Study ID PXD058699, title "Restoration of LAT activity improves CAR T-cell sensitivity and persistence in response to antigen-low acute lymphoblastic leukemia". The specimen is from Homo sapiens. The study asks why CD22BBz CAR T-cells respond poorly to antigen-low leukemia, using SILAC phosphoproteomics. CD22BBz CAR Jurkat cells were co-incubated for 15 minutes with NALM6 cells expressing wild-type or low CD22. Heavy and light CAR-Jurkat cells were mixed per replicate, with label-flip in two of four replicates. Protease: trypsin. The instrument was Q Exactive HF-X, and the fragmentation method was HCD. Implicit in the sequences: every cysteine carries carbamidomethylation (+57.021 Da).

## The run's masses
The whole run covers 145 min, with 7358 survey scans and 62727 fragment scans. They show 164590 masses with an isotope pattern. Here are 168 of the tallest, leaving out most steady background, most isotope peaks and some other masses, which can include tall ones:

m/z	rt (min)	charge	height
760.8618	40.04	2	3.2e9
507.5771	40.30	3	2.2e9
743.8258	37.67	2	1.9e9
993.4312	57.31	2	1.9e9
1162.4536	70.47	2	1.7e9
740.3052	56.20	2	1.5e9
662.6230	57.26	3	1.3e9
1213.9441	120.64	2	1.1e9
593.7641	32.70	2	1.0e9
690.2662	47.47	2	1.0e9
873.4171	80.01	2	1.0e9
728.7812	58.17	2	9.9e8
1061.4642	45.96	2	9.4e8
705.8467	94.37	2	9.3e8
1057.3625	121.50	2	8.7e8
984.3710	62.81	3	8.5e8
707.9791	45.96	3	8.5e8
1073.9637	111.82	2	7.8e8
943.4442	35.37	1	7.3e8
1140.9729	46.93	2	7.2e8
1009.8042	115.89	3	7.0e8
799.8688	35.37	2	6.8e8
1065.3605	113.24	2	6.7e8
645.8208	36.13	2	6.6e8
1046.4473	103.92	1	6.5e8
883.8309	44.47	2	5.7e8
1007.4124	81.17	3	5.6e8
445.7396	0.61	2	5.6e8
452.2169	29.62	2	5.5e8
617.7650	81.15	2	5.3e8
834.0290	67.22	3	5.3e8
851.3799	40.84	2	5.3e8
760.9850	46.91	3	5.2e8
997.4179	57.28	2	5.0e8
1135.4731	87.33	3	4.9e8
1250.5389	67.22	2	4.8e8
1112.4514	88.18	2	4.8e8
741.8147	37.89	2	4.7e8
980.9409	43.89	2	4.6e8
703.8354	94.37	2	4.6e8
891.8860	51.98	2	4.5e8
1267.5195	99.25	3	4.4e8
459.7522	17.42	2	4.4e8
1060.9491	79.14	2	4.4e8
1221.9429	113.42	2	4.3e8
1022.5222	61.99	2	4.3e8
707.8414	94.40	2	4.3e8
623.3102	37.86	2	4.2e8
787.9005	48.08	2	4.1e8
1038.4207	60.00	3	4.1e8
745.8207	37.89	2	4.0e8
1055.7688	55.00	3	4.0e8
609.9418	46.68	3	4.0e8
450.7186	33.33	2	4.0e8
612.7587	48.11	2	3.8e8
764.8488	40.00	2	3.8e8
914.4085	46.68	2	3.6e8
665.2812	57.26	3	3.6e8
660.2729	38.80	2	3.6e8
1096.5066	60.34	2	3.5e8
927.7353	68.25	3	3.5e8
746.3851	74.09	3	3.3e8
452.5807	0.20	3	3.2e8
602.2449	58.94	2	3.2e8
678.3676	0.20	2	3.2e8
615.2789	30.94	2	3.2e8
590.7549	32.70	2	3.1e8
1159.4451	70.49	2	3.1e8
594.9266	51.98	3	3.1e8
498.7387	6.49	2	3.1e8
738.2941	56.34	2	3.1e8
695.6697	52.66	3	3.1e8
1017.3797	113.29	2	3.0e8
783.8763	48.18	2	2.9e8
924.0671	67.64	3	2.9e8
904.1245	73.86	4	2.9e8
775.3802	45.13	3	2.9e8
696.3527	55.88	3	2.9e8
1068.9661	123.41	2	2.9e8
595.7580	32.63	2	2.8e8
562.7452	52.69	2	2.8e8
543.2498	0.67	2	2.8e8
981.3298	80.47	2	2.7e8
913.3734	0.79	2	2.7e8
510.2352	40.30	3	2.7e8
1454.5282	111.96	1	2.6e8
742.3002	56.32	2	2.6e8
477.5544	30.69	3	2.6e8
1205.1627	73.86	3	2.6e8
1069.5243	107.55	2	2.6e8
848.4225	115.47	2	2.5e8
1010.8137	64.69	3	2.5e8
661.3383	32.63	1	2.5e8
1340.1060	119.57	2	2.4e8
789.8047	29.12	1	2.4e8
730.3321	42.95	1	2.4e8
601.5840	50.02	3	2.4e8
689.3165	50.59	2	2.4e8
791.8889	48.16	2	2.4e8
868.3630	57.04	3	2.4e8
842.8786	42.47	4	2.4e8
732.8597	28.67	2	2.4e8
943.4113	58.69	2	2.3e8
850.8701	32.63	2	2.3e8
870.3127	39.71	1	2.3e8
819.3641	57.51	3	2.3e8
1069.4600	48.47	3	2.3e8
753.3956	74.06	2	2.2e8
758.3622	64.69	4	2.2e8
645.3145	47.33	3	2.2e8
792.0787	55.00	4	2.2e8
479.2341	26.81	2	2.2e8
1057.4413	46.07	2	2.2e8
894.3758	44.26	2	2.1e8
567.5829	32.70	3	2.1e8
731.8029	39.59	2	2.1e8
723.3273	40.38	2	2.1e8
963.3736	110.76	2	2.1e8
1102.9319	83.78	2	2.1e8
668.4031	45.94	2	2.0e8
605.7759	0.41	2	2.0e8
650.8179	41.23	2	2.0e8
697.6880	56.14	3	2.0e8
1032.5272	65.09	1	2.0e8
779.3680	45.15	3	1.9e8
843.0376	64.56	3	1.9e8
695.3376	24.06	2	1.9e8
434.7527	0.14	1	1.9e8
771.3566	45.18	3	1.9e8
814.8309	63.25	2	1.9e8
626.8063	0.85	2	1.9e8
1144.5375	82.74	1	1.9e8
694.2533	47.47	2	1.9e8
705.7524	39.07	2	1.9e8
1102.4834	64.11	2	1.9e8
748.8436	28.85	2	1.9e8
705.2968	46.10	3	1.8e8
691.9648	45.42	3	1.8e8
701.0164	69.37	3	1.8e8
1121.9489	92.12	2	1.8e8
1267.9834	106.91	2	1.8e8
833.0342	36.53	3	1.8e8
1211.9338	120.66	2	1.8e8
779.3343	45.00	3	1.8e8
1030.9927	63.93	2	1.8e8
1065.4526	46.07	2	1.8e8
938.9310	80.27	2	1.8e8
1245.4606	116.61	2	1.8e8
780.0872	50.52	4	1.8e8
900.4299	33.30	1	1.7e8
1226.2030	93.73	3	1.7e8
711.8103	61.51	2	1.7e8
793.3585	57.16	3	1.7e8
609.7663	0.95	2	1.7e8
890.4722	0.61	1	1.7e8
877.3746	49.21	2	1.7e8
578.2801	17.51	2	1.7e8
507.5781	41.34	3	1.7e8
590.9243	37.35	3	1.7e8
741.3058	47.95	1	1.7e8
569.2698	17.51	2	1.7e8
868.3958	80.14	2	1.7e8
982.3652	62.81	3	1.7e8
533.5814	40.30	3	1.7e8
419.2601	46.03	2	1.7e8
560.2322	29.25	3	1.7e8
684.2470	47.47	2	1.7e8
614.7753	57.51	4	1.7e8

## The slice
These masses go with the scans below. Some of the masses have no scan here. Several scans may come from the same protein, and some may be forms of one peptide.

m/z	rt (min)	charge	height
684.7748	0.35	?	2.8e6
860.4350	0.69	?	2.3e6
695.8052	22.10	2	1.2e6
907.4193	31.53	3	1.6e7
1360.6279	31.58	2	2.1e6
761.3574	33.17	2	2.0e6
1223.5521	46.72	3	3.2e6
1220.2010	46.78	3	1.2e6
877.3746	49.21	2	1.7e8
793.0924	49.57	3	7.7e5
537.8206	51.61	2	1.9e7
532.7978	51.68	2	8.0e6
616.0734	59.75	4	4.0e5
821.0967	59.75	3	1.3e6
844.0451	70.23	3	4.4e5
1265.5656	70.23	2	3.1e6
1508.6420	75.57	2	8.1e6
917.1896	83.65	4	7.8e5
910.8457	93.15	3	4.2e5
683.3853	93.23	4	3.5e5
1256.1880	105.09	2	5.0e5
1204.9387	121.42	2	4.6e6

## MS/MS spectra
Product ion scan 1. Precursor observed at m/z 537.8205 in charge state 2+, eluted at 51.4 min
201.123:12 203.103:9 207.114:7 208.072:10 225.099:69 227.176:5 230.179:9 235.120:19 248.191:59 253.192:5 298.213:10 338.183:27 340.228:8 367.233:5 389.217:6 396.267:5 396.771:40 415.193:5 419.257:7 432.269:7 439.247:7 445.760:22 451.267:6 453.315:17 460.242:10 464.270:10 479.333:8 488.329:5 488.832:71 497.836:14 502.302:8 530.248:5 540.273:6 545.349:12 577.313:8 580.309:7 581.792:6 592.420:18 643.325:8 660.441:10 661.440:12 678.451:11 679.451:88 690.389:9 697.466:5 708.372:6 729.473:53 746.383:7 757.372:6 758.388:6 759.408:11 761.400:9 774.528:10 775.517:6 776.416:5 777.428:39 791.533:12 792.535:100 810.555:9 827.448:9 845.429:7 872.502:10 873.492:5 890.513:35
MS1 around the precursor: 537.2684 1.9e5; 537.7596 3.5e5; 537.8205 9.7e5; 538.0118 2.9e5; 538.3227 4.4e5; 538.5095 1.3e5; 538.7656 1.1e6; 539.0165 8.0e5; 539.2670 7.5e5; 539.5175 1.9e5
Best hit: ALLSLR[+6.0201]S[+79.9663]PK[+4.0251] (near certain)
Source protein: Melanoma-associated antigen D2 (MAGED2, Q9UNF1)
Peak annotations:
* 792.54 = y7-H3PO4
* 679.45 = y6-H3PO4
* 488.83 = parent-H3PO4++
* 248.19 = y2
* 729.47 = b7-H3PO4
* 396.77 = y7-H3PO4++
* 777.43 = y6
* 890.51 = y7
* 445.76 = y7++
* 592.42 = y5-H3PO4
* 453.32 = y8-H3PO4++
* 201.12 = int(LS)
* 872.50 = y7-H2O
* 298.21 = b3
* 827.45 = b7
* 230.18 = y2-H2O
* 690.39 = y5
* 479.33 = y4-H3PO4
* 577.31 = y4
* 502.30 = y8++
* 340.23 = y6-H3PO4++
* 389.22 = y6++
* 530.25 = int(SLR[+6.0201]S[+79.9663])
* 367.23 = b4-H2O
* 415.19 = y3
* 873.49 = y7-NH3
* 227.18 = int(LL)

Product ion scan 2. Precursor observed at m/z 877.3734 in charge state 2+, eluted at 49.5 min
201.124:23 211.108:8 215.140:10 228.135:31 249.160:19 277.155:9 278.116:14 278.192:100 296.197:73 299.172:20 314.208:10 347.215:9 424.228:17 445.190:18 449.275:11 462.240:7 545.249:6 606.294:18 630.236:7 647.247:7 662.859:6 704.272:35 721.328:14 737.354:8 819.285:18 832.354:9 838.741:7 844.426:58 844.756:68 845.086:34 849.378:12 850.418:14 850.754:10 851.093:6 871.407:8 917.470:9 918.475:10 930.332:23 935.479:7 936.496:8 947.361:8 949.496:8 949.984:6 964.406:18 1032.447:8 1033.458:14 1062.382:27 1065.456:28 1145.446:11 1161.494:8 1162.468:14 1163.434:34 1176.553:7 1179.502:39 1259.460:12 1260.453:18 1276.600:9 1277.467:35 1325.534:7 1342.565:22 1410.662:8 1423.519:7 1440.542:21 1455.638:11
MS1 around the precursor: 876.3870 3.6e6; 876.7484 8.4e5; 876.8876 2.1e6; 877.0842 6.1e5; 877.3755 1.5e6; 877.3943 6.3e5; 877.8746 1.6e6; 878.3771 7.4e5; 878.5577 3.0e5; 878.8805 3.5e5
Best hit: VTLYNTDQDGSDS[+79.9663]PR[+6.0201] (near certain)
Source protein: Forkhead box protein J3 (FOXJ3, Q9UPW0)
Peak annotations:
* 278.19 = y2
* 296.20 = b3-H2O
* 1179.50 = y11-H3PO4
* 1277.47 = y11
* 704.27 = y6
* 1163.43 = y10
* 1065.46 = y10-H3PO4
* 1062.38 = y9
* 930.33 = y8-NH3
* 201.12 = b2
* 1342.57 = y12-H3PO4
* 1440.54 = y12
* 249.16 = int(LY-CO)
* 606.29 = y6-H3PO4
* 964.41 = y9-H3PO4
* 1260.45 = y11-NH3
* 445.19 = y3
* 721.33 = y7-H3PO4
* 1033.46 = b9-NH3
* 278.12 = int(YN)
* 849.38 = y8-H3PO4
* 1259.46 = y11-H2O
* 1455.64 = y13-H3PO4
* 314.21 = b3
* 215.14 = int(TL)
* 277.16 = int(LY)
* 347.22 = y3-H3PO4
* 947.36 = y8
* 1423.52 = y12-NH3
* 630.24 = y11-H2O++
* 647.25 = y5
* 462.24 = y4-H3PO4

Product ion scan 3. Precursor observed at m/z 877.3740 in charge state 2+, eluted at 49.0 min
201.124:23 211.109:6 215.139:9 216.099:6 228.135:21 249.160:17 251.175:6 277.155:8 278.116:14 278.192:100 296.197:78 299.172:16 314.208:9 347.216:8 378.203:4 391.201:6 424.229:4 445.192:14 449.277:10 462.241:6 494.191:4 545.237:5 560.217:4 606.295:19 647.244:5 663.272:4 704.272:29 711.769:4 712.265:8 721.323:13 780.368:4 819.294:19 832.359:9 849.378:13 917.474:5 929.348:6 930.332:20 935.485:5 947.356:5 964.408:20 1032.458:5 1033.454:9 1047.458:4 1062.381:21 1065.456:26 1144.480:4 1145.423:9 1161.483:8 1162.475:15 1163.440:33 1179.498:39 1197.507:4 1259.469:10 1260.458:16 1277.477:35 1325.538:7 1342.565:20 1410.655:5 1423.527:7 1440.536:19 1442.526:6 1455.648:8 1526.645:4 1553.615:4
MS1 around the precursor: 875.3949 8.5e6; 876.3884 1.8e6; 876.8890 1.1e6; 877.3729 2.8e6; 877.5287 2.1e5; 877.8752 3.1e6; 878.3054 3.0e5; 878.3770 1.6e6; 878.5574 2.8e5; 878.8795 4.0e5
Same precursor as scan 2 and at about the same time. Shared peaks include that scan's y3, y5, y6, y8, y9, y10, y11 and y12.
Best hit: VTLYNTDQDGSDS[+79.9663]PR[+6.0201] (near certain)
Source protein: Forkhead box protein J3 (FOXJ3, Q9UPW0)
Peak annotations:
* 278.19 = y2
* 296.20 = b3-H2O
* 1179.50 = y11-H3PO4
* 1277.48 = y11
* 1163.44 = y10
* 704.27 = y6
* 1065.46 = y10-H3PO4
* 201.12 = b2
* 1062.38 = y9
* 964.41 = y9-H3PO4
* 930.33 = y8-NH3
* 1342.57 = y12-H3PO4
* 606.30 = y6-H3PO4
* 1440.54 = y12
* 819.29 = y7
* 249.16 = int(LY-CO)
* 1260.46 = y11-NH3
* 278.12 = int(YN)
* 445.19 = y3
* 849.38 = y8-H3PO4
* 721.32 = y7-H3PO4
* 1259.47 = y11-H2O
* 314.21 = b3
* 1033.45 = b9-NH3
* 215.14 = int(TL)
* 1145.42 = y10-H2O
* 347.22 = y3-H3PO4
* 1455.65 = y13-H3PO4
* 277.16 = int(LY)
* 712.27 = y12-NH3++
* 1423.53 = y12-NH3
* 929.35 = y8-H2O
* 462.24 = y4-H3PO4
* 216.10 = int(NT)
* 947.36 = y8
* 647.24 = y5
* 1032.46 = b9-H2O
* 711.77 = y12-H2O++
* 378.20 = int(TLY)
* 560.22 = y4
* 1553.62 = y13
* 494.19 = int(YNTD)

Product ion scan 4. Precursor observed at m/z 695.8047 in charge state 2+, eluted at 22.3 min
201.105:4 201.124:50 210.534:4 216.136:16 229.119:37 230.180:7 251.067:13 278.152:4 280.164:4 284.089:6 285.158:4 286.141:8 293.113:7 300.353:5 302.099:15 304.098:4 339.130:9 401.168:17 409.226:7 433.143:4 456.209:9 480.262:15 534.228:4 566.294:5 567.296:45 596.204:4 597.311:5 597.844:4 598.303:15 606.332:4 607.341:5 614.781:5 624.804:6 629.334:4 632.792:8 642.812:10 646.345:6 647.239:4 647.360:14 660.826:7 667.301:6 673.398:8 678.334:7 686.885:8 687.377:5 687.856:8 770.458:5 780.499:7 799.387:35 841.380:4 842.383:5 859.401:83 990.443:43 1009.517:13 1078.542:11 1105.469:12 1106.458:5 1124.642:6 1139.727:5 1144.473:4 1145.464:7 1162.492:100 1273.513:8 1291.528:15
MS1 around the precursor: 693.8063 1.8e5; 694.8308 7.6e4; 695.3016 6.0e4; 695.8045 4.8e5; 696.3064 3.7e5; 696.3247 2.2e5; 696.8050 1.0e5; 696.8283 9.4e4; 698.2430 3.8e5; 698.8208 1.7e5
Best hit: VEGDMYESANNR[+6.0201] (near certain)
Source protein: Histone acetyltransferase p300 (EP300, Q09472)
Peak annotations:
* 1162.49 = y10
* 859.40 = y7
* 201.12 = a2
* 567.30 = y5
* 990.44 = y8
* 229.12 = b2
* 401.17 = b4
* 1291.53 = y11
* 302.10 = int(EGD)
* 480.26 = y4
* 1105.47 = y9
* 286.14 = b3
* 1273.51 = y11-H2O
* 678.33 = y6-H2O
* 409.23 = y3
* 1145.46 = y10-NH3
* 293.11 = int(YE)
* 284.09 = int(EGD-H2O)
* 842.38 = y7-NH3
* 304.10 = int(GDM)
* 1144.47 = y10-H2O
* 433.14 = int(EGDM)

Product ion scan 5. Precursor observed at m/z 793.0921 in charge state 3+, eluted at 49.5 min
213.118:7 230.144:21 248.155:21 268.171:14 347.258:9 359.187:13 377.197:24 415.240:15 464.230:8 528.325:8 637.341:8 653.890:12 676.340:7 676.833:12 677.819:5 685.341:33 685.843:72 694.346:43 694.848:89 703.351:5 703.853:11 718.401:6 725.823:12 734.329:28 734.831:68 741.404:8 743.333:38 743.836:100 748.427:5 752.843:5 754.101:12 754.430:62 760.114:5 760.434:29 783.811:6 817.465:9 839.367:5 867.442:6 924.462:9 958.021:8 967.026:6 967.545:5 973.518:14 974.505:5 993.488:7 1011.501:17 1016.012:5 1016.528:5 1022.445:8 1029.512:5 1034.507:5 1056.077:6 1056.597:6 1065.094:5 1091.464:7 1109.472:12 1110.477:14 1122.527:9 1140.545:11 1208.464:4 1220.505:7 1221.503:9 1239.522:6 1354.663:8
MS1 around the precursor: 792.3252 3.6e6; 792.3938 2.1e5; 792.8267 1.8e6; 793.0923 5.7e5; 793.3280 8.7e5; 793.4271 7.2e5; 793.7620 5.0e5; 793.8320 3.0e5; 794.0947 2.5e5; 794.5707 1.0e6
Best hit: R[+6.0201]PTSNGVVSS[+79.9663]PNSTSR[+6.0201]PTLPVK[+4.0251] (long shot); or R[+6.0201]PTSNGVVS[+79.9663]SPNSTSR[+6.0201]PTLPVK[+4.0251] (long shot)
The peaks do not settle the modification site.
Source protein: SUZ RNA-binding domain-containing (SZRD1, Q7Z422), if the peptide is right
Peak annotations, taking the likeliest candidate:
* 760.43 = parent-H3PO4+++
* 973.52 = b10-H3PO4
* 653.89 = y12++
* 347.26 = y3
* 817.47 = b8
* 967.03 = b19-H3PO4++
* 718.40 = b7
* 1016.01 = b19++
* 1065.09 = b21-H3PO4++

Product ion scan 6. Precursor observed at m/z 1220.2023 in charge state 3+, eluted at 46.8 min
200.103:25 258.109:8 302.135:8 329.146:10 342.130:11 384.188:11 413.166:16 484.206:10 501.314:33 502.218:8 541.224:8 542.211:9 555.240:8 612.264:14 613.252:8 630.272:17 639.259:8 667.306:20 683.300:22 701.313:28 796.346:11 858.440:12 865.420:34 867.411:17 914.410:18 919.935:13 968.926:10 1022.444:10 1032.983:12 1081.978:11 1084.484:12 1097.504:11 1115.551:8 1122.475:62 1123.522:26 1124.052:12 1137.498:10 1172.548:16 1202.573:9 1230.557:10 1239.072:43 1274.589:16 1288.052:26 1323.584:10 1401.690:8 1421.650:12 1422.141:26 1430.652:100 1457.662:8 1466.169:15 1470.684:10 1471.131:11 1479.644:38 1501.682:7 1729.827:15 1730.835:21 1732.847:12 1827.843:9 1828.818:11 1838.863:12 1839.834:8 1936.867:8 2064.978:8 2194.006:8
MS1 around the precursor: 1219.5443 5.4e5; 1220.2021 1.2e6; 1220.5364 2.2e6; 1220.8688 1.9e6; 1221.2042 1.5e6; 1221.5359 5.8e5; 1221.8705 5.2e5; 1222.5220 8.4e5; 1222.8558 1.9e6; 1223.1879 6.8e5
Best hit: AQETEAAPSQAPADEPEPES[+79.9663]AAAQSQENQDTRPK (very likely)
Source protein: Melanoma-associated antigen D2 (MAGED2, Q9UNF1)
Peak annotations:
* 1430.65 = y27-H3PO4++
* 1239.07 = y23-H3PO4++
* 1479.64 = y27++
* 501.31 = y4
* 701.31 = b7
* 1288.05 = y23++
* 200.10 = b2
* 683.30 = b7-H2O
* 630.27 = b6
* 1274.59 = y24-H3PO4++
* 413.17 = b4-NH3
* 1466.17 = y28-H3PO4++
* 612.26 = b6-H2O
* 919.94 = y17-H3PO4++
* 1084.48 = b11
* 858.44 = y7
* 1032.98 = y19-H3PO4++
* 1838.86 = y17-H3PO4
* 384.19 = int(APSQ)
* 1081.98 = y19++
* 1471.13 = y27-NH3++
* 342.13 = int(DEP)
* 1097.50 = y20-H3PO4++
* 329.15 = b3
* 968.93 = y17++
* 1137.50 = y20-H2O++
* 1323.58 = y24++
* 542.21 = b5-NH3
* 1202.57 = y10
* 2194.01 = y20-H3PO4
* 613.25 = b6-NH3
* 1936.87 = y17
* 639.26 = int(PADEPE)
* 2064.98 = y19-H3PO4
* 302.14 = int(TEA)
* 258.11 = int(QE)
* 541.22 = b5-H2O
* 1115.55 = y9
* 1401.69 = y12
* 1501.68 = y29-H3PO4++

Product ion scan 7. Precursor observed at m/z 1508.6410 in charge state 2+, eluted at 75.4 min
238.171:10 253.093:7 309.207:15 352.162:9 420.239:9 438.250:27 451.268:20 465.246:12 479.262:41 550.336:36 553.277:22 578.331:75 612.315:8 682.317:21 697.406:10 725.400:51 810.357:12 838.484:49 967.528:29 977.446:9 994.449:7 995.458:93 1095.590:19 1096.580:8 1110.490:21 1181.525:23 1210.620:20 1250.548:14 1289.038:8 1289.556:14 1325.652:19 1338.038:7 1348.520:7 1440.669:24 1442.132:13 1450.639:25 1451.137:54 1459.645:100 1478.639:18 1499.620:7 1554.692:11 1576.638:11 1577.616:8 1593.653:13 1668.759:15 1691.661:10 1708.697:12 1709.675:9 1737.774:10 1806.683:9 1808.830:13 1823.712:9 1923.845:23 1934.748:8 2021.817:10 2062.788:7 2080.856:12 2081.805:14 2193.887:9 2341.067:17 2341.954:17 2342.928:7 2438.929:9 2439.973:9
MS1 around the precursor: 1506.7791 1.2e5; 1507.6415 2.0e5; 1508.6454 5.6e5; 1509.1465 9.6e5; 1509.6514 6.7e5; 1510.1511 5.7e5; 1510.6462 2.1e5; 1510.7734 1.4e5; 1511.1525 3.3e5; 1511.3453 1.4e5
Best hit: no reliable match

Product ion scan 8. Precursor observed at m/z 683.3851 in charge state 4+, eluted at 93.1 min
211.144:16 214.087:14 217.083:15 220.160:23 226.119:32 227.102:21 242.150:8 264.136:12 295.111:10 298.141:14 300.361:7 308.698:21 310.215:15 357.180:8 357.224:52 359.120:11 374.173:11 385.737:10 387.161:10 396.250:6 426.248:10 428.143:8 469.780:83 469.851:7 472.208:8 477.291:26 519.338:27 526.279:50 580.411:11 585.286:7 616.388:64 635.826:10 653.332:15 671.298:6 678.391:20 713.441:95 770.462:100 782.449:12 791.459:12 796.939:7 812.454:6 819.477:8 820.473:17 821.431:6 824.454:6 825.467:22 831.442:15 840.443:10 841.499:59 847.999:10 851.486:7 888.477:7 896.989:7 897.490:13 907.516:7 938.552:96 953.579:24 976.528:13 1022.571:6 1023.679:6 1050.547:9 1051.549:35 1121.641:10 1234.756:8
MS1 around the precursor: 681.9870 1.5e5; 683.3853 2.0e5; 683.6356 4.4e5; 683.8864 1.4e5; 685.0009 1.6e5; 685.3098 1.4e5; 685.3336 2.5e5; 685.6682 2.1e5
Best hit: SK[+4.0251]S[+79.9663]PPK[+4.0251]VPIVIQDDSLPAGPPPQIR[+6.0201] (very likely)
Source protein: SUZ RNA-binding domain-containing (SZRD1, Q7Z422)
Peak annotations:
* 770.46 = y7
* 938.55 = y9
* 713.44 = y6
* 469.78 = y9++
* 616.39 = y5
* 841.50 = y8
* 357.22 = y6++
* 226.12 = int(PQ)
* 519.34 = y4
* 220.16 = b2
* 308.70 = y5++
* 211.14 = int(PI)
* 310.22 = int(VPI)
* 831.44 = b15-H2O++
* 897.49 = b16++ isotope
* 791.46 = b15-H3PO4++
* 359.12 = int(QDD)
* 848.00 = b16-H3PO4++
* 840.44 = b15++
* 385.74 = y7++
* 387.16 = b3
* 242.15 = b5-H3PO4++
* 357.18 = int(IQD)
* 888.48 = b16-NH3++
* 896.99 = b16++
* 1023.68 = b10-H3PO4
* 812.45 = b7

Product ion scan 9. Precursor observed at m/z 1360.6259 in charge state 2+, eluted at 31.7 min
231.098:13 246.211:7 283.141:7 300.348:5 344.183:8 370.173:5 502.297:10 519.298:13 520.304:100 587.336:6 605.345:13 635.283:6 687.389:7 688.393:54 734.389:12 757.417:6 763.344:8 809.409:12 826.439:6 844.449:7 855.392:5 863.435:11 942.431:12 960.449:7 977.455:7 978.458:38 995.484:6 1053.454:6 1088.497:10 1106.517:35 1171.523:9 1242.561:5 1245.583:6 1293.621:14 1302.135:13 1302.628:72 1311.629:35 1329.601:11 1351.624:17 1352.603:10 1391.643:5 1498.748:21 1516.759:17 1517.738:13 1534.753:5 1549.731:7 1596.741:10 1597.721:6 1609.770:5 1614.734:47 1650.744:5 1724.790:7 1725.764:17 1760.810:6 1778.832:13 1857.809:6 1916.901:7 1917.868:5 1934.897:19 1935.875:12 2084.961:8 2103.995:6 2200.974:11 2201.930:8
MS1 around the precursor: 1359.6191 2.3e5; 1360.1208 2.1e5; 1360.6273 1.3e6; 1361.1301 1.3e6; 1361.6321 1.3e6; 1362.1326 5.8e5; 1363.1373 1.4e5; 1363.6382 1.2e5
Best hit: TEIK[+4.0251]EEEDQPSTSATQSS[+79.9663]PAPGQSK[+4.0251] (near certain)
Source protein: Histone acetyltransferase p300 (EP300, Q09472)
Peak annotations:
* 520.30 = y5
* 688.39 = y7
* 1614.73 = y16
* 978.46 = b8
* 1311.63 = parent-H3PO4++
* 1106.52 = b9
* 1934.90 = b18-H3PO4
* 1351.62 = parent-H2O++
* 1516.76 = y16-H3PO4
* 1725.76 = y17-NH3
* 231.10 = b2
* 1778.83 = b16
* 605.35 = b5
* 734.39 = b6
* 942.43 = y9
* 1329.60 = y13
* 863.44 = b7
* 1088.50 = b9-H2O
* 502.30 = y5-H2O
* 1596.74 = y16-H2O
* 1171.52 = y11
* 344.18 = b3
* 283.14 = int(PGQ)
* 960.45 = b8-H2O
* 1724.79 = y17-H2O
* 246.21 = int(IK[+4.0251])
* 1549.73 = b14
* 844.45 = y9-H3PO4
* 1597.72 = y16-NH3
* 1053.45 = y10-NH3
* 1245.58 = y23++
* 757.42 = y8-H3PO4
* 1760.81 = b16-H2O
* 1857.81 = y18
* 587.34 = b5-H2O
* 1391.64 = b12
* 1242.56 = y12
* 855.39 = y8
* 370.17 = int(PGQS)

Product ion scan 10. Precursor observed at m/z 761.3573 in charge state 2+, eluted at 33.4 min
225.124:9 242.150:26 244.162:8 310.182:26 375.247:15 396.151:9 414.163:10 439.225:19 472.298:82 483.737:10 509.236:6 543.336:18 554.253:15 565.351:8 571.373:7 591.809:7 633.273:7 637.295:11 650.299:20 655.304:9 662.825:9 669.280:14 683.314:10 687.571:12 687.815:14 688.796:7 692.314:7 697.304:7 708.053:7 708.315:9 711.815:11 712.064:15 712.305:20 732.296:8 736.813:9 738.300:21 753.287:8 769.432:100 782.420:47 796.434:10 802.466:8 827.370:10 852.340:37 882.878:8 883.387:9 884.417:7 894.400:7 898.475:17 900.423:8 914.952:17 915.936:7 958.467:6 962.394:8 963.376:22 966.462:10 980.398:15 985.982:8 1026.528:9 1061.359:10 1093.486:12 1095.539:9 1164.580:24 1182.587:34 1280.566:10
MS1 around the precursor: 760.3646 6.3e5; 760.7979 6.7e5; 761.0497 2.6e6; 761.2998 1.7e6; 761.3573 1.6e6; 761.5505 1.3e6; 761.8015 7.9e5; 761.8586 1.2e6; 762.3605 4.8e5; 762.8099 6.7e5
Best hit: LQSS[+79.9663]QEPEAPPPR[+6.0201] (toss-up); or LQS[+79.9663]SQEPEAPPPR[+6.0201] (toss-up)
The peaks do not settle the modification site.
Source protein: Melanoma-associated antigen D2 (MAGED2, Q9UNF1)
Peak annotations, taking the likeliest candidate:
* 769.43 = y7
* 472.30 = y4
* 1182.59 = y11-H3PO4
* 242.15 = b2
* 543.34 = y5
* 898.48 = y8
* 375.25 = y3
* 1280.57 = y11
* 225.12 = b2-NH3
* 655.30 = b6-H3PO4
* 1026.53 = y9
* 753.29 = b6

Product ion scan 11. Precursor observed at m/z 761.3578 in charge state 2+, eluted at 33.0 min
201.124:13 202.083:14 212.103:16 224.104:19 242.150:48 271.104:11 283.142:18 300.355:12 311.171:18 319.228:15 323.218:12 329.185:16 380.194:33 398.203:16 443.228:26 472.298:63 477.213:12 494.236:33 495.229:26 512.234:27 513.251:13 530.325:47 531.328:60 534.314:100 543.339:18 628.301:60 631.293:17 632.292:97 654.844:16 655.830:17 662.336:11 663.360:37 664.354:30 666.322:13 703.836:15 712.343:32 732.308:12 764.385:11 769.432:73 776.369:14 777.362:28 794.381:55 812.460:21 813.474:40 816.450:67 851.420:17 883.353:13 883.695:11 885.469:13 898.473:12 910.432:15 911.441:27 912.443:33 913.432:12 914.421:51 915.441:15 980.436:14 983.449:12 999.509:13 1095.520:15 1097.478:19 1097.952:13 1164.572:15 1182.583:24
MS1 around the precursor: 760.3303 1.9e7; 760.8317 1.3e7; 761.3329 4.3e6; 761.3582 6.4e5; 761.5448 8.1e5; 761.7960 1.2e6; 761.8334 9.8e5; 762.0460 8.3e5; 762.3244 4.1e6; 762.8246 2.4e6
Best hit: LQSS[+79.9663]QEPEAPPPR[+6.0201] (likely); or LQS[+79.9663]SQEPEAPPPR[+6.0201] (long shot)
The peaks do not settle the modification site.
Source protein: Melanoma-associated antigen D2 (MAGED2, Q9UNF1)
Peak annotations, taking the likeliest candidate:
* 769.43 = y7
* 472.30 = y4
* 242.15 = b2
* 1182.58 = y11-H3PO4
* 543.34 = y5
* 311.17 = b3-H2O
* 655.83 = y12-H3PO4++
* 329.19 = b3
* 398.20 = b4-H3PO4
* 898.47 = y8

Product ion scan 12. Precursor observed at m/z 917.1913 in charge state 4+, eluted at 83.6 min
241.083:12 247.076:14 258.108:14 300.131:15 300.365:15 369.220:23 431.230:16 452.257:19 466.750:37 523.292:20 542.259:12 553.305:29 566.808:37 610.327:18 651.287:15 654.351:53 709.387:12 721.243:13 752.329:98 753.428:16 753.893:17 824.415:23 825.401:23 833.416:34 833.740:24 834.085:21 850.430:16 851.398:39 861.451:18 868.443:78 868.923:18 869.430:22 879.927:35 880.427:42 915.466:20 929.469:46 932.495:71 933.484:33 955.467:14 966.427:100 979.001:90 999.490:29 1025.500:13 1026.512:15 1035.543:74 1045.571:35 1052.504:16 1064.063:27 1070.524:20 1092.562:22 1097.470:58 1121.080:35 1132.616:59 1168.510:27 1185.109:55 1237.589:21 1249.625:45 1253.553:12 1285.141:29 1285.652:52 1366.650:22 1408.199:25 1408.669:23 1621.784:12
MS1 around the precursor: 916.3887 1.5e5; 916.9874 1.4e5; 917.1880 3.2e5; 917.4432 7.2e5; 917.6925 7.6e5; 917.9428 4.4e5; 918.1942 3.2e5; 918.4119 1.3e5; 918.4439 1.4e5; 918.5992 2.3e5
Best hit: TER[+6.0201]PVNSAALSPNYDHVVLGGGQEAMDVTTT[+79.9663]STR[+6.0201] (toss-up); or TER[+6.0201]PVNSAALSPNYDHVVLGGGQEAMDVTTTS[+79.9663]TR[+6.0201] (long shot); or TER[+6.0201]PVNSAALSPNYDHVVLGGGQEAMDVTTTST[+79.9663]R[+6.0201] (long shot); or TER[+6.0201]PVNSAALSPNYDHVVLGGGQEAMDVTT[+79.9663]TSTR[+6.0201] (long shot)
The peaks do not settle the modification site.
Source protein: Eukaryotic translation initiation factor 3 subunit I (EIF3I, Q13347)
Peak annotations, taking the likeliest candidate:
* 966.43 = y8
* 752.33 = y6
* 979.00 = b18++
* 868.44 = y8-H3PO4
* 1035.54 = b19++
* 932.50 = b9
* 1132.62 = b11
* 1097.47 = y9
* 1185.11 = b23++
* 654.35 = y6-H3PO4
* 1285.65 = b25++ isotope
* 929.47 = b17++
* 1249.63 = b24++
* 880.43 = b16++ isotope
* 851.40 = y7
* 566.81 = b11++
* 466.75 = b9++
* 879.93 = b16++
* 1045.57 = b10
* 1121.08 = b22++
* 833.42 = b24+++
* 999.49 = y9-H3PO4
* 1285.14 = b25++
* 553.31 = y5-H3PO4
* 1064.06 = b20++
* 1168.51 = y10
* 1408.20 = b27++
* 369.22 = y3
* 1092.56 = b21++
* 523.29 = b10++
* 1070.52 = y10-H3PO4
* 915.47 = b9-NH3
* 452.26 = y4-H3PO4
* 861.45 = b8
* 753.89 = b14++
* 431.23 = b8++
* 753.43 = y7-H3PO4
* 651.29 = y5
* 300.13 = int(GGGQ)
* 247.08 = int(MD)
* 258.11 = int(QE)
* 1621.78 = b15

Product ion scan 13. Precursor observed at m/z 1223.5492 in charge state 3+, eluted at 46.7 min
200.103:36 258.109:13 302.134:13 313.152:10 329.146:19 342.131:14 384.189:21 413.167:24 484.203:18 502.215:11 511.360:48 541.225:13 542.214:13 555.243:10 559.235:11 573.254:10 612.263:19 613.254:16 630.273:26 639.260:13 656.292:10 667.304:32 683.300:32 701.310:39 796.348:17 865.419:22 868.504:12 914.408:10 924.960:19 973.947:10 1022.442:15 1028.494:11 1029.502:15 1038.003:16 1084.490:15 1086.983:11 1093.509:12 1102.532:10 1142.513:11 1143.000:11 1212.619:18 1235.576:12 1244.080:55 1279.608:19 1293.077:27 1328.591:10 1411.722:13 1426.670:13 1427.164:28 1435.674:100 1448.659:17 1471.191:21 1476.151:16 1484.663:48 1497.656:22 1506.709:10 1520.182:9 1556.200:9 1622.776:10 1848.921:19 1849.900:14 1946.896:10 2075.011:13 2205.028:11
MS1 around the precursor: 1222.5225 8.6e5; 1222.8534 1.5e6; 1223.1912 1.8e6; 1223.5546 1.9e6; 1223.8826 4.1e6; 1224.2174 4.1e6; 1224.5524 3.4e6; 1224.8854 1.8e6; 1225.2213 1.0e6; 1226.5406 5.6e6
Relative to scan 6, this peptide measures about 10.04 Da heavier. The peaks in common include scan 6's b2, b3, b6, b7 and b11. Moved by the same mass, divided by the ion's charge: that scan's y4 to 511.36, y10 to 1212.62, y12 to 1411.72, y17 to 1946.90, y17++ to 973.95.
Best hit: AQETEAAPSQAPADEPEPES[+79.9663]AAAQSQENQDTR[+6.0201]PK[+4.0251] (very likely)
Source protein: Melanoma-associated antigen D2 (MAGED2, Q9UNF1)
Peak annotations:
* 1435.67 = y27-H3PO4++
* 1244.08 = y23-H3PO4++
* 1484.66 = y27++
* 511.36 = y4
* 701.31 = b7
* 200.10 = b2
* 683.30 = b7-H2O
* 1293.08 = y23++
* 630.27 = b6
* 413.17 = b4-NH3
* 384.19 = int(APSQ)
* 1471.19 = y28-H3PO4++
* 329.15 = b3
* 612.26 = b6-H2O
* 924.96 = y17-H3PO4++
* 1848.92 = y17-H3PO4
* 1279.61 = y24-H3PO4++
* 1212.62 = y10
* 1476.15 = y27-NH3++
* 1038.00 = y19-H3PO4++
* 1084.49 = b11
* 342.13 = int(DEP)
* 541.23 = b5-H2O
* 2075.01 = y19-H3PO4
* 302.13 = int(TEA)
* 258.11 = int(QE)
* 1411.72 = y12
* 639.26 = int(PADEPE)
* 542.21 = b5-NH3
* 1142.51 = y20-H2O++
* 559.24 = b5
* 1143.00 = y20-NH3++
* 1328.59 = y24++
* 973.95 = y17++
* 1506.71 = y29-H3PO4++
* 1102.53 = y20-H3PO4++
* 313.15 = int(PSQ)
* 1946.90 = y17
* 1520.18 = y28++

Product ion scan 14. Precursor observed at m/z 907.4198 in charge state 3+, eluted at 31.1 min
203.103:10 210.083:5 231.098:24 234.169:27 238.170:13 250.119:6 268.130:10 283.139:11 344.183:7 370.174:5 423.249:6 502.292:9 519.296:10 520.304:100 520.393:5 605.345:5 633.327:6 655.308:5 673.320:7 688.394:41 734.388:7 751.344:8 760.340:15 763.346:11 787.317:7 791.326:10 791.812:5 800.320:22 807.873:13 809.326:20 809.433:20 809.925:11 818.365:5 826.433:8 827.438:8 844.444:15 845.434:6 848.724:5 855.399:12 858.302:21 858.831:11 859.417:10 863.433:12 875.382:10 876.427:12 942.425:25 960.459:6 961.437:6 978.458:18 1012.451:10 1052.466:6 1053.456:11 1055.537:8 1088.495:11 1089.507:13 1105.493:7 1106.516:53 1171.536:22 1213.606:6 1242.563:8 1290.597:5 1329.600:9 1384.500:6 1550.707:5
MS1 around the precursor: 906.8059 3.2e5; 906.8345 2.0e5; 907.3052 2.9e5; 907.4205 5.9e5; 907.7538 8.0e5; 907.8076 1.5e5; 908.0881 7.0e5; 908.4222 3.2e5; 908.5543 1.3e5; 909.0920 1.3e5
The same neutral mass as scan 9, in a different charge state. Shared peaks include that scan's b9, y5, y7, y8, y9, y11, y12 and y13.
Best hit: TEIK[+4.0251]EEEDQPSTSATQSS[+79.9663]PAPGQSK[+4.0251] (very likely)
Source protein: Histone acetyltransferase p300 (EP300, Q09472)
Peak annotations:
* 520.30 = y5
* 1106.52 = b9
* 688.39 = y7
* 942.43 = y9
* 231.10 = b2
* 1171.54 = y11
* 978.46 = b8
* 844.44 = y9-H3PO4
* 807.87 = y16++
* 238.17 = y2
* 855.40 = y8
* 863.43 = b7
* 1053.46 = y10-NH3
* 283.14 = int(PGQ)
* 203.10 = a2
* 502.29 = y5-H2O
* 1329.60 = y13
* 1242.56 = y12
* 344.18 = b3
* 734.39 = b6
* 961.44 = b8-NH3
* 1052.47 = y10-H2O
* 423.25 = y4
* 605.35 = b5
* 370.17 = int(PGQS)
* 1290.60 = b11

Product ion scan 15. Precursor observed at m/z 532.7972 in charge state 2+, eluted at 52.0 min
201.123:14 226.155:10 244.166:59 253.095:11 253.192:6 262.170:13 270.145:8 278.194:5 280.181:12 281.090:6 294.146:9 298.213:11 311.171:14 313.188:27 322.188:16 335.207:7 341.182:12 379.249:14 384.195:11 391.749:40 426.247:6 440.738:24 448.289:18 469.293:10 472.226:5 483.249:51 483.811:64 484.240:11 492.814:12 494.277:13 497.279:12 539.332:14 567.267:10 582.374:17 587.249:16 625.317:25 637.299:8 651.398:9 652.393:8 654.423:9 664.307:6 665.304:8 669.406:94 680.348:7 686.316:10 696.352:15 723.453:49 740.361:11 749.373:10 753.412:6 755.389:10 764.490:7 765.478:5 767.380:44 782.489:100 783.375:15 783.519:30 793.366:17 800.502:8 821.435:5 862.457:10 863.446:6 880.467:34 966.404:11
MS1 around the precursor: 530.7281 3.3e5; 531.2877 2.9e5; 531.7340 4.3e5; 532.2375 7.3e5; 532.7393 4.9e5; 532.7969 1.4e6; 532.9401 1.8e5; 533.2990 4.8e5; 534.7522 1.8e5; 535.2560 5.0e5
Against scan 1, the neutral mass is about 10.05 Da lighter. The peaks in common include scan 1's b3. Moved by the same mass, divided by the ion's charge: scan 1's y4 to 567.27, y5 to 680.35, y6 to 767.38, y6++ to 384.20, y7 to 880.47.
Best hit: ALLSLRS[+79.9663]PK (near certain)
Source protein: Melanoma-associated antigen D2 (MAGED2, Q9UNF1)
Peak annotations:
* 782.49 = y7-H3PO4
* 669.41 = y6-H3PO4
* 483.81 = parent-H3PO4++
* 244.17 = y2
* 723.45 = b7-H3PO4
* 767.38 = y6
* 391.75 = y7-H3PO4++
* 880.47 = y7
* 313.19 = y3-H3PO4
* 440.74 = y7++
* 448.29 = y8-H3PO4++
* 582.37 = y5-H3PO4
* 201.12 = int(LS)
* 497.28 = y8++
* 384.20 = y6++
* 298.21 = b3
* 226.16 = y2-H2O
* 749.37 = y6-H2O
* 469.29 = y4-H3PO4
* 862.46 = y7-H2O
* 567.27 = y4
* 654.42 = b6
* 680.35 = y5
* 335.21 = y6-H3PO4++
* 863.45 = y7-NH3
* 821.44 = b7

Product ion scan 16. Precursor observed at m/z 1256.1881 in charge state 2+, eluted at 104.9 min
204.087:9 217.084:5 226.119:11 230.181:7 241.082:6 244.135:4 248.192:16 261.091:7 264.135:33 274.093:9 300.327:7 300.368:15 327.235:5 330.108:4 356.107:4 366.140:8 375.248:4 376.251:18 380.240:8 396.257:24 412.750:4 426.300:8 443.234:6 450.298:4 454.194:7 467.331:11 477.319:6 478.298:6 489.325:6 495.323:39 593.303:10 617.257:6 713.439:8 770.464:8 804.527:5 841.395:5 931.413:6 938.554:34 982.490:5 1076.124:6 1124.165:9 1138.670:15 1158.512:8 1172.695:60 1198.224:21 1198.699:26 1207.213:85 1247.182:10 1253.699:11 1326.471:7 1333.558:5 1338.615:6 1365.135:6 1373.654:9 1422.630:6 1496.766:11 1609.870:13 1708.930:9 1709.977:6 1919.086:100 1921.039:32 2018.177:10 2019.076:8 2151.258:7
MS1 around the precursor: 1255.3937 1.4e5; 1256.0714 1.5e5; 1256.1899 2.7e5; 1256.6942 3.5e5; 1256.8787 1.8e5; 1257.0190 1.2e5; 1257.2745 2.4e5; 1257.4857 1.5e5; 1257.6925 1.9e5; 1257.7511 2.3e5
Compared with scan 8, the neutral mass is about 219.15 Da lighter. The peaks in common include that scan's y6, y7 and y9. Moved by the same mass: scan 8's b7 to 593.30 (b5 here).
Best hit: S[+79.9663]PPK[+4.0251]VPIVIQDDSLPAGPPPQIR[+6.0201] (near certain)
Source protein: SUZ RNA-binding domain-containing (SZRD1, Q7Z422)
Peak annotations:
* 1919.09 = y18
* 1207.21 = parent-H3PO4++
* 1172.70 = y22++
* 495.32 = b5-H3PO4
* 938.55 = y9
* 264.14 = b3-H3PO4
* 396.26 = b4-H3PO4
* 1138.67 = y11
* 1609.87 = y15
* 1253.70 = y12
* 226.12 = int(PQ)
* 593.30 = b5
* 1247.18 = parent-H2O++
* 1708.93 = y16
* 1124.17 = y21++
* 713.44 = y6
* 426.30 = int(PPK[+4.0251]V)
* 770.46 = y7
* 230.18 = int(PK[+4.0251])
* 804.53 = b8-H3PO4
* 327.24 = int(PPK[+4.0251])

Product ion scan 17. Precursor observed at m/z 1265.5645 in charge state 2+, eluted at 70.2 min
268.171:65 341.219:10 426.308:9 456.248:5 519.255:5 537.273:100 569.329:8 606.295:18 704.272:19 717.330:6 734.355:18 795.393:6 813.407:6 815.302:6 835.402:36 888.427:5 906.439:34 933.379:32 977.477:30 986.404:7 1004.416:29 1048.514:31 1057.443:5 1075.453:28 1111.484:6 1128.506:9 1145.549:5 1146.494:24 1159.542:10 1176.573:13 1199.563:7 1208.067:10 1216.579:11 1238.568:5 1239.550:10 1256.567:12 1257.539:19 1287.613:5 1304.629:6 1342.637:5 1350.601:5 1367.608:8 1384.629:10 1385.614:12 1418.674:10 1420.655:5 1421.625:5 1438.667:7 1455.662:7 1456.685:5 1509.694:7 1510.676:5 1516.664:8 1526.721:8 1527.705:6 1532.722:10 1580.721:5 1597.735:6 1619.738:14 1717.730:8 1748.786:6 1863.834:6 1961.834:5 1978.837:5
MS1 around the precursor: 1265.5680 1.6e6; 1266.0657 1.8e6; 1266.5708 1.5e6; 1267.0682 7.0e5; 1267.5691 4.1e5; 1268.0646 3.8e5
Best hit: LGLGLDDESNNQQAAATQS[+79.9663]PGDSR[+6.0201] (near certain)
Source protein: Histone acetyltransferase p300 (EP300, Q09472)
Peak annotations:
* 537.27 = y5
* 268.17 = y2
* 835.40 = y8-H3PO4
* 906.44 = y9-H3PO4
* 933.38 = y8
* 1048.51 = y11-H3PO4
* 977.48 = y10-H3PO4
* 1004.42 = y9
* 1075.45 = y10
* 1146.49 = y11
* 1257.54 = y12-NH3
* 704.27 = y6
* 606.30 = y6-H3PO4
* 734.36 = y7-H3PO4
* 1619.74 = y16-H3PO4
* 1176.57 = y12-H3PO4
* 1256.57 = b12
* 1216.58 = parent-H3PO4++
* 1239.55 = b12-NH3
* 1418.67 = y14-H3PO4
* 341.22 = b4
* 1384.63 = b13
* 1532.72 = y15-H3PO4
* 1128.51 = b11
* 1717.73 = y16
* 1367.61 = b13-NH3
* 569.33 = b6
* 1526.72 = b15
* 1516.66 = y14
* 1455.66 = b14
* 1438.67 = b14-NH3
* 1509.69 = b15-NH3
* 986.40 = y9-H2O
* 815.30 = y7-NH3
* 795.39 = b8-H2O
* 813.41 = b8
* 1748.79 = y17-H3PO4
* 1597.74 = b16
* 1304.63 = y13-H3PO4
* 1111.48 = b11-NH3
* 1863.83 = y18-H3PO4
* 1978.84 = y19-H3PO4
* 1580.72 = b16-NH3
* 1238.57 = b12-H2O
* 519.26 = y5-H2O
* 1057.44 = y10-H2O

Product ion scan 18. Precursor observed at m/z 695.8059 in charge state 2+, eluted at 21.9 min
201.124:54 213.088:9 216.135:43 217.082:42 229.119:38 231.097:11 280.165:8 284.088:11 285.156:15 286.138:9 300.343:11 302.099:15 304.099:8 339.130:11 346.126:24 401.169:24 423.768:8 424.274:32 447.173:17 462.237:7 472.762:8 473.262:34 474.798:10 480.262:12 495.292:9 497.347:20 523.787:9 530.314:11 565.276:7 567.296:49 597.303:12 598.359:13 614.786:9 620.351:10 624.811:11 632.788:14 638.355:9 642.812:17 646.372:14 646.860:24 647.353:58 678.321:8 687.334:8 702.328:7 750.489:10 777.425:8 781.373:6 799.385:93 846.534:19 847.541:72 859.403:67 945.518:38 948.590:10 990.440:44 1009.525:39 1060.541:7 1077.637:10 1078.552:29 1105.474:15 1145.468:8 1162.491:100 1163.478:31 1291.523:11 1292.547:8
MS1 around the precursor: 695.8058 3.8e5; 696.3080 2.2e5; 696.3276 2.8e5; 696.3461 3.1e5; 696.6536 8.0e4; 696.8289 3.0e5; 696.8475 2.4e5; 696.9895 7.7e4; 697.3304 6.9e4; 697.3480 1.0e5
The same precursor as scan 4 and at about the same time. The peaks in common include that scan's b4, y4, y5, y7, y8, y9, y10 and y11.
Best hit: VEGDMYESANNR[+6.0201] (near certain)
Source protein: Histone acetyltransferase p300 (EP300, Q09472)
Peak annotations:
* 1162.49 = y10
* 859.40 = y7
* 201.12 = a2
* 567.30 = y5
* 990.44 = y8
* 229.12 = b2
* 401.17 = b4
* 302.10 = int(EGD)
* 1105.47 = y9
* 480.26 = y4
* 1291.52 = y11
* 284.09 = int(EGD-H2O)
* 286.14 = b3
* 1145.47 = y10-NH3
* 304.10 = int(GDM)
* 678.32 = y6-H2O

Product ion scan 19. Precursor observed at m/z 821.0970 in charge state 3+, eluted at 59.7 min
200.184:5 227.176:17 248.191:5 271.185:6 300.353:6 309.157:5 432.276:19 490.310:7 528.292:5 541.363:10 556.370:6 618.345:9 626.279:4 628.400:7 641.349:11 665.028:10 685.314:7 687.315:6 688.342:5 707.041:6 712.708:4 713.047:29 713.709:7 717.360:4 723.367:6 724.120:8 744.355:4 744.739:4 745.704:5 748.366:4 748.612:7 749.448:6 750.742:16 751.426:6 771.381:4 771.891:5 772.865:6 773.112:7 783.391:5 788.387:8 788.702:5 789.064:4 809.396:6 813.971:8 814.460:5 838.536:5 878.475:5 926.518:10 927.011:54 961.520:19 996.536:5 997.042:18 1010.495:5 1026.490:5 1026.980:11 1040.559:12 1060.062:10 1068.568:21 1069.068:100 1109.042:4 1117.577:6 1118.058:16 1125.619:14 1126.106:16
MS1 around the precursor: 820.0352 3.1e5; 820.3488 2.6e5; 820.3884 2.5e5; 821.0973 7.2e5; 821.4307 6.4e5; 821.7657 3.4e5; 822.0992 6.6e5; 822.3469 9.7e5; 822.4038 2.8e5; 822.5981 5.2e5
Best hit: ILGSAS[+79.9663]PEEEQEK[+4.0251]PILDR[+6.0201]PTR[+6.0201] (near certain)
Source protein: SUZ RNA-binding domain-containing (SZRD1, Q7Z422)
Peak annotations:
* 1069.07 = y19-H3PO4++
* 927.01 = y15++
* 961.52 = y16-H3PO4++
* 997.04 = y17-H3PO4++
* 227.18 = b2
* 1118.06 = y19++
* 1125.62 = y20-H3PO4++
* 1040.56 = y18-H3PO4++
* 541.36 = y4
* 813.97 = y13++
* 490.31 = y8++
* 556.37 = y9++
* 749.45 = y12++
* 271.19 = y4++
* 745.70 = y19+++

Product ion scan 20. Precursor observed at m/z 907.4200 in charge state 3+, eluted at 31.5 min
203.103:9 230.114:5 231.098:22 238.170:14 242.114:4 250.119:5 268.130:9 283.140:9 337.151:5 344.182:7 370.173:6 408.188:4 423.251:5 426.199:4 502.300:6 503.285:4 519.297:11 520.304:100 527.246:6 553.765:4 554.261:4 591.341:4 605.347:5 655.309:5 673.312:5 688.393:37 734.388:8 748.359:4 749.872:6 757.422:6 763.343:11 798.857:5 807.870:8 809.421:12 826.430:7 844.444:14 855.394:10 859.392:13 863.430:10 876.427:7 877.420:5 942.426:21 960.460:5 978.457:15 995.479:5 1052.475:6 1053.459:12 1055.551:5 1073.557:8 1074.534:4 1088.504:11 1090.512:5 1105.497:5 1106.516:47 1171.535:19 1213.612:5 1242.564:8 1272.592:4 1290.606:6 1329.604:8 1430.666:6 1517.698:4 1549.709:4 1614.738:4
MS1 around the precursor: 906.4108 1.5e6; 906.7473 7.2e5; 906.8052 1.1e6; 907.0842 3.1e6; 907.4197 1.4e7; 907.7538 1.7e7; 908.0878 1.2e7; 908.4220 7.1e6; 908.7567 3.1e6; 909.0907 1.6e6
The same precursor as scan 14 and at about the same time. Shared peaks include that scan's y5, y7, y8, y9, y11, y12, y13 and y16++.
Best hit: TEIK[+4.0251]EEEDQPSTSATQSS[+79.9663]PAPGQSK[+4.0251] (near certain)
Source protein: Histone acetyltransferase p300 (EP300, Q09472)
Peak annotations:
* 520.30 = y5
* 1106.52 = b9
* 688.39 = y7
* 231.10 = b2
* 942.43 = y9
* 1171.54 = y11
* 978.46 = b8
* 238.17 = y2
* 844.44 = y9-H3PO4
* 1053.46 = y10-NH3
* 1088.50 = b9-H2O
* 863.43 = b7
* 855.39 = y8
* 203.10 = a2
* 283.14 = int(PGQ)
* 807.87 = y16++
* 1242.56 = y12
* 734.39 = b6
* 1073.56 = y11-H3PO4
* 1329.60 = y13
* 344.18 = b3
* 370.17 = int(PGQS)
* 757.42 = y8-H3PO4
* 1290.61 = b11
* 1052.48 = y10-H2O
* 423.25 = y4
* 230.11 = int(TQ)
* 605.35 = b5
* 1614.74 = y16
* 553.77 = b9++
* 591.34 = y6
* 1272.59 = b11-H2O
* 1549.71 = b14

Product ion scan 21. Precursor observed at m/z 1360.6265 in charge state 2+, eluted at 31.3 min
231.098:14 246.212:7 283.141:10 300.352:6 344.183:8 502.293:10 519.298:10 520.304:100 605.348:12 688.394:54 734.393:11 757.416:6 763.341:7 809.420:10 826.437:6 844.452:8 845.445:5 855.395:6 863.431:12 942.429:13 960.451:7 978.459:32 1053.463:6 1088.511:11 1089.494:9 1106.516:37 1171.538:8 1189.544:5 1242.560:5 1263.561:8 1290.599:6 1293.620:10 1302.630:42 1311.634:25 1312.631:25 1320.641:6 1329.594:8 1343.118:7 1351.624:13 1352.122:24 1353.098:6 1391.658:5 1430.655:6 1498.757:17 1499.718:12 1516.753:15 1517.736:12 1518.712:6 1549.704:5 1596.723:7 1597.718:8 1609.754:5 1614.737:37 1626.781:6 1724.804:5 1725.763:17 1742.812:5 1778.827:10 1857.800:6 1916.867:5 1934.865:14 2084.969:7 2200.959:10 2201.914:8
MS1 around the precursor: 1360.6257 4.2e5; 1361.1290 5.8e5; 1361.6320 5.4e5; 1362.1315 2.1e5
The same neutral mass as scan 20, at another charge and at about the same time. The peaks in common include that scan's y5, y7, y8, y9, y11, y12, y13 and y16.
Best hit: TEIK[+4.0251]EEEDQPSTSATQSS[+79.9663]PAPGQSK[+4.0251] (near certain)
Source protein: Histone acetyltransferase p300 (EP300, Q09472)
Peak annotations:
* 520.30 = y5
* 688.39 = y7
* 1614.74 = y16
* 1106.52 = b9
* 978.46 = b8
* 1311.63 = parent-H3PO4++
* 1352.12 = parent-NH3++
* 1725.76 = y17-NH3
* 1516.75 = y16-H3PO4
* 231.10 = b2
* 1934.87 = b18-H3PO4
* 1351.62 = parent-H2O++
* 942.43 = y9
* 605.35 = b5
* 863.43 = b7
* 1088.51 = b9-H2O
* 734.39 = b6
* 1778.83 = b16
* 502.29 = y5-H2O
* 283.14 = int(PGQ)
* 2200.96 = b20
* 1089.49 = b9-NH3
* 1329.59 = y13
* 1171.54 = y11
* 1597.72 = y16-NH3
* 844.45 = y9-H3PO4
* 344.18 = b3
* 960.45 = b8-H2O
* 246.21 = int(IK[+4.0251])
* 1596.72 = y16-H2O
* 1857.80 = y18
* 1430.66 = y14
* 757.42 = y8-H3PO4
* 1053.46 = y10-NH3
* 855.40 = y8
* 1290.60 = b11
* 1724.80 = y17-H2O
* 1549.70 = b14
* 1242.56 = y12
* 1742.81 = y17
* 1391.66 = b12

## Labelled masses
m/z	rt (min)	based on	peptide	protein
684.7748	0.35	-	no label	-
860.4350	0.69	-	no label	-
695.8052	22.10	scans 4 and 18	VEGDMYESANNR[+6.0201]	EP300
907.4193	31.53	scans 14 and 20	TEIK[+4.0251]EEEDQPSTSATQSS[+79.9663]PAPGQSK[+4.0251]	EP300
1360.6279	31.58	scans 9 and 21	TEIK[+4.0251]EEEDQPSTSATQSS[+79.9663]PAPGQSK[+4.0251]	EP300
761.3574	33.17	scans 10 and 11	LQSS[+79.9663]QEPEAPPPR[+6.0201] (site uncertain)	MAGED2
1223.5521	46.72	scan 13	AQETEAAPSQAPADEPEPES[+79.9663]AAAQSQENQDTR[+6.0201]PK[+4.0251]	MAGED2
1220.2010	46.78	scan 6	AQETEAAPSQAPADEPEPES[+79.9663]AAAQSQENQDTRPK	MAGED2
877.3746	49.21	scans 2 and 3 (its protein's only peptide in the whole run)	VTLYNTDQDGSDS[+79.9663]PR[+6.0201]	FOXJ3 (rests on one peptide)
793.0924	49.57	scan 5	R[+6.0201]PTSNGVVSS[+79.9663]PNSTSR[+6.0201]PTLPVK[+4.0251] (only a guess)	SZRD1, if the peptide is right
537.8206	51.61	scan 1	ALLSLR[+6.0201]S[+79.9663]PK[+4.0251]	MAGED2
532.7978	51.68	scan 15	ALLSLRS[+79.9663]PK	MAGED2
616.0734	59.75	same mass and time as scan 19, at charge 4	ILGSAS[+79.9663]PEEEQEK[+4.0251]PILDR[+6.0201]PTR[+6.0201]	SZRD1
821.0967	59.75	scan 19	ILGSAS[+79.9663]PEEEQEK[+4.0251]PILDR[+6.0201]PTR[+6.0201]	SZRD1
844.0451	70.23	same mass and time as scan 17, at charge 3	LGLGLDDESNNQQAAATQS[+79.9663]PGDSR[+6.0201]	EP300
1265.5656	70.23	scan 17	LGLGLDDESNNQQAAATQS[+79.9663]PGDSR[+6.0201]	EP300
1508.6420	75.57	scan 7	no label	-
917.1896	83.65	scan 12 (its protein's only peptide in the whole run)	TER[+6.0201]PVNSAALSPNYDHVVLGGGQEAMDVTTT[+79.9663]STR[+6.0201] (site uncertain)	EIF3I (rests on one peptide)
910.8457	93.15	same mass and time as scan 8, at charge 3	SK[+4.0251]S[+79.9663]PPK[+4.0251]VPIVIQDDSLPAGPPPQIR[+6.0201]	SZRD1
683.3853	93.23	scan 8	SK[+4.0251]S[+79.9663]PPK[+4.0251]VPIVIQDDSLPAGPPPQIR[+6.0201]	SZRD1
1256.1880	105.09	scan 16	S[+79.9663]PPK[+4.0251]VPIVIQDDSLPAGPPPQIR[+6.0201]	SZRD1
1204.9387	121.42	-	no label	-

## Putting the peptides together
- Scans 1, 6, 10, 11, 13 and 15: 3 peptides of Melanoma-associated antigen D2 (MAGED2, Q9UNF1). These scans cover residues 138-171, 241-249 and 262-274 of its 606 residues.
- Scans 4, 9, 14, 17, 18, 20 and 21: 3 peptides of Histone acetyltransferase p300 (EP300, Q09472). These scans cover residues 615-626, 1021-1045 and 1708-1731 of its 2414 residues.
- Scans 8, 16 and 19: 3 peptides of SUZ RNA-binding domain-containing (SZRD1, Q7Z422). These scans cover residues 37-61 and 102-122 of its 152 residues. Scan 5 may belong here too.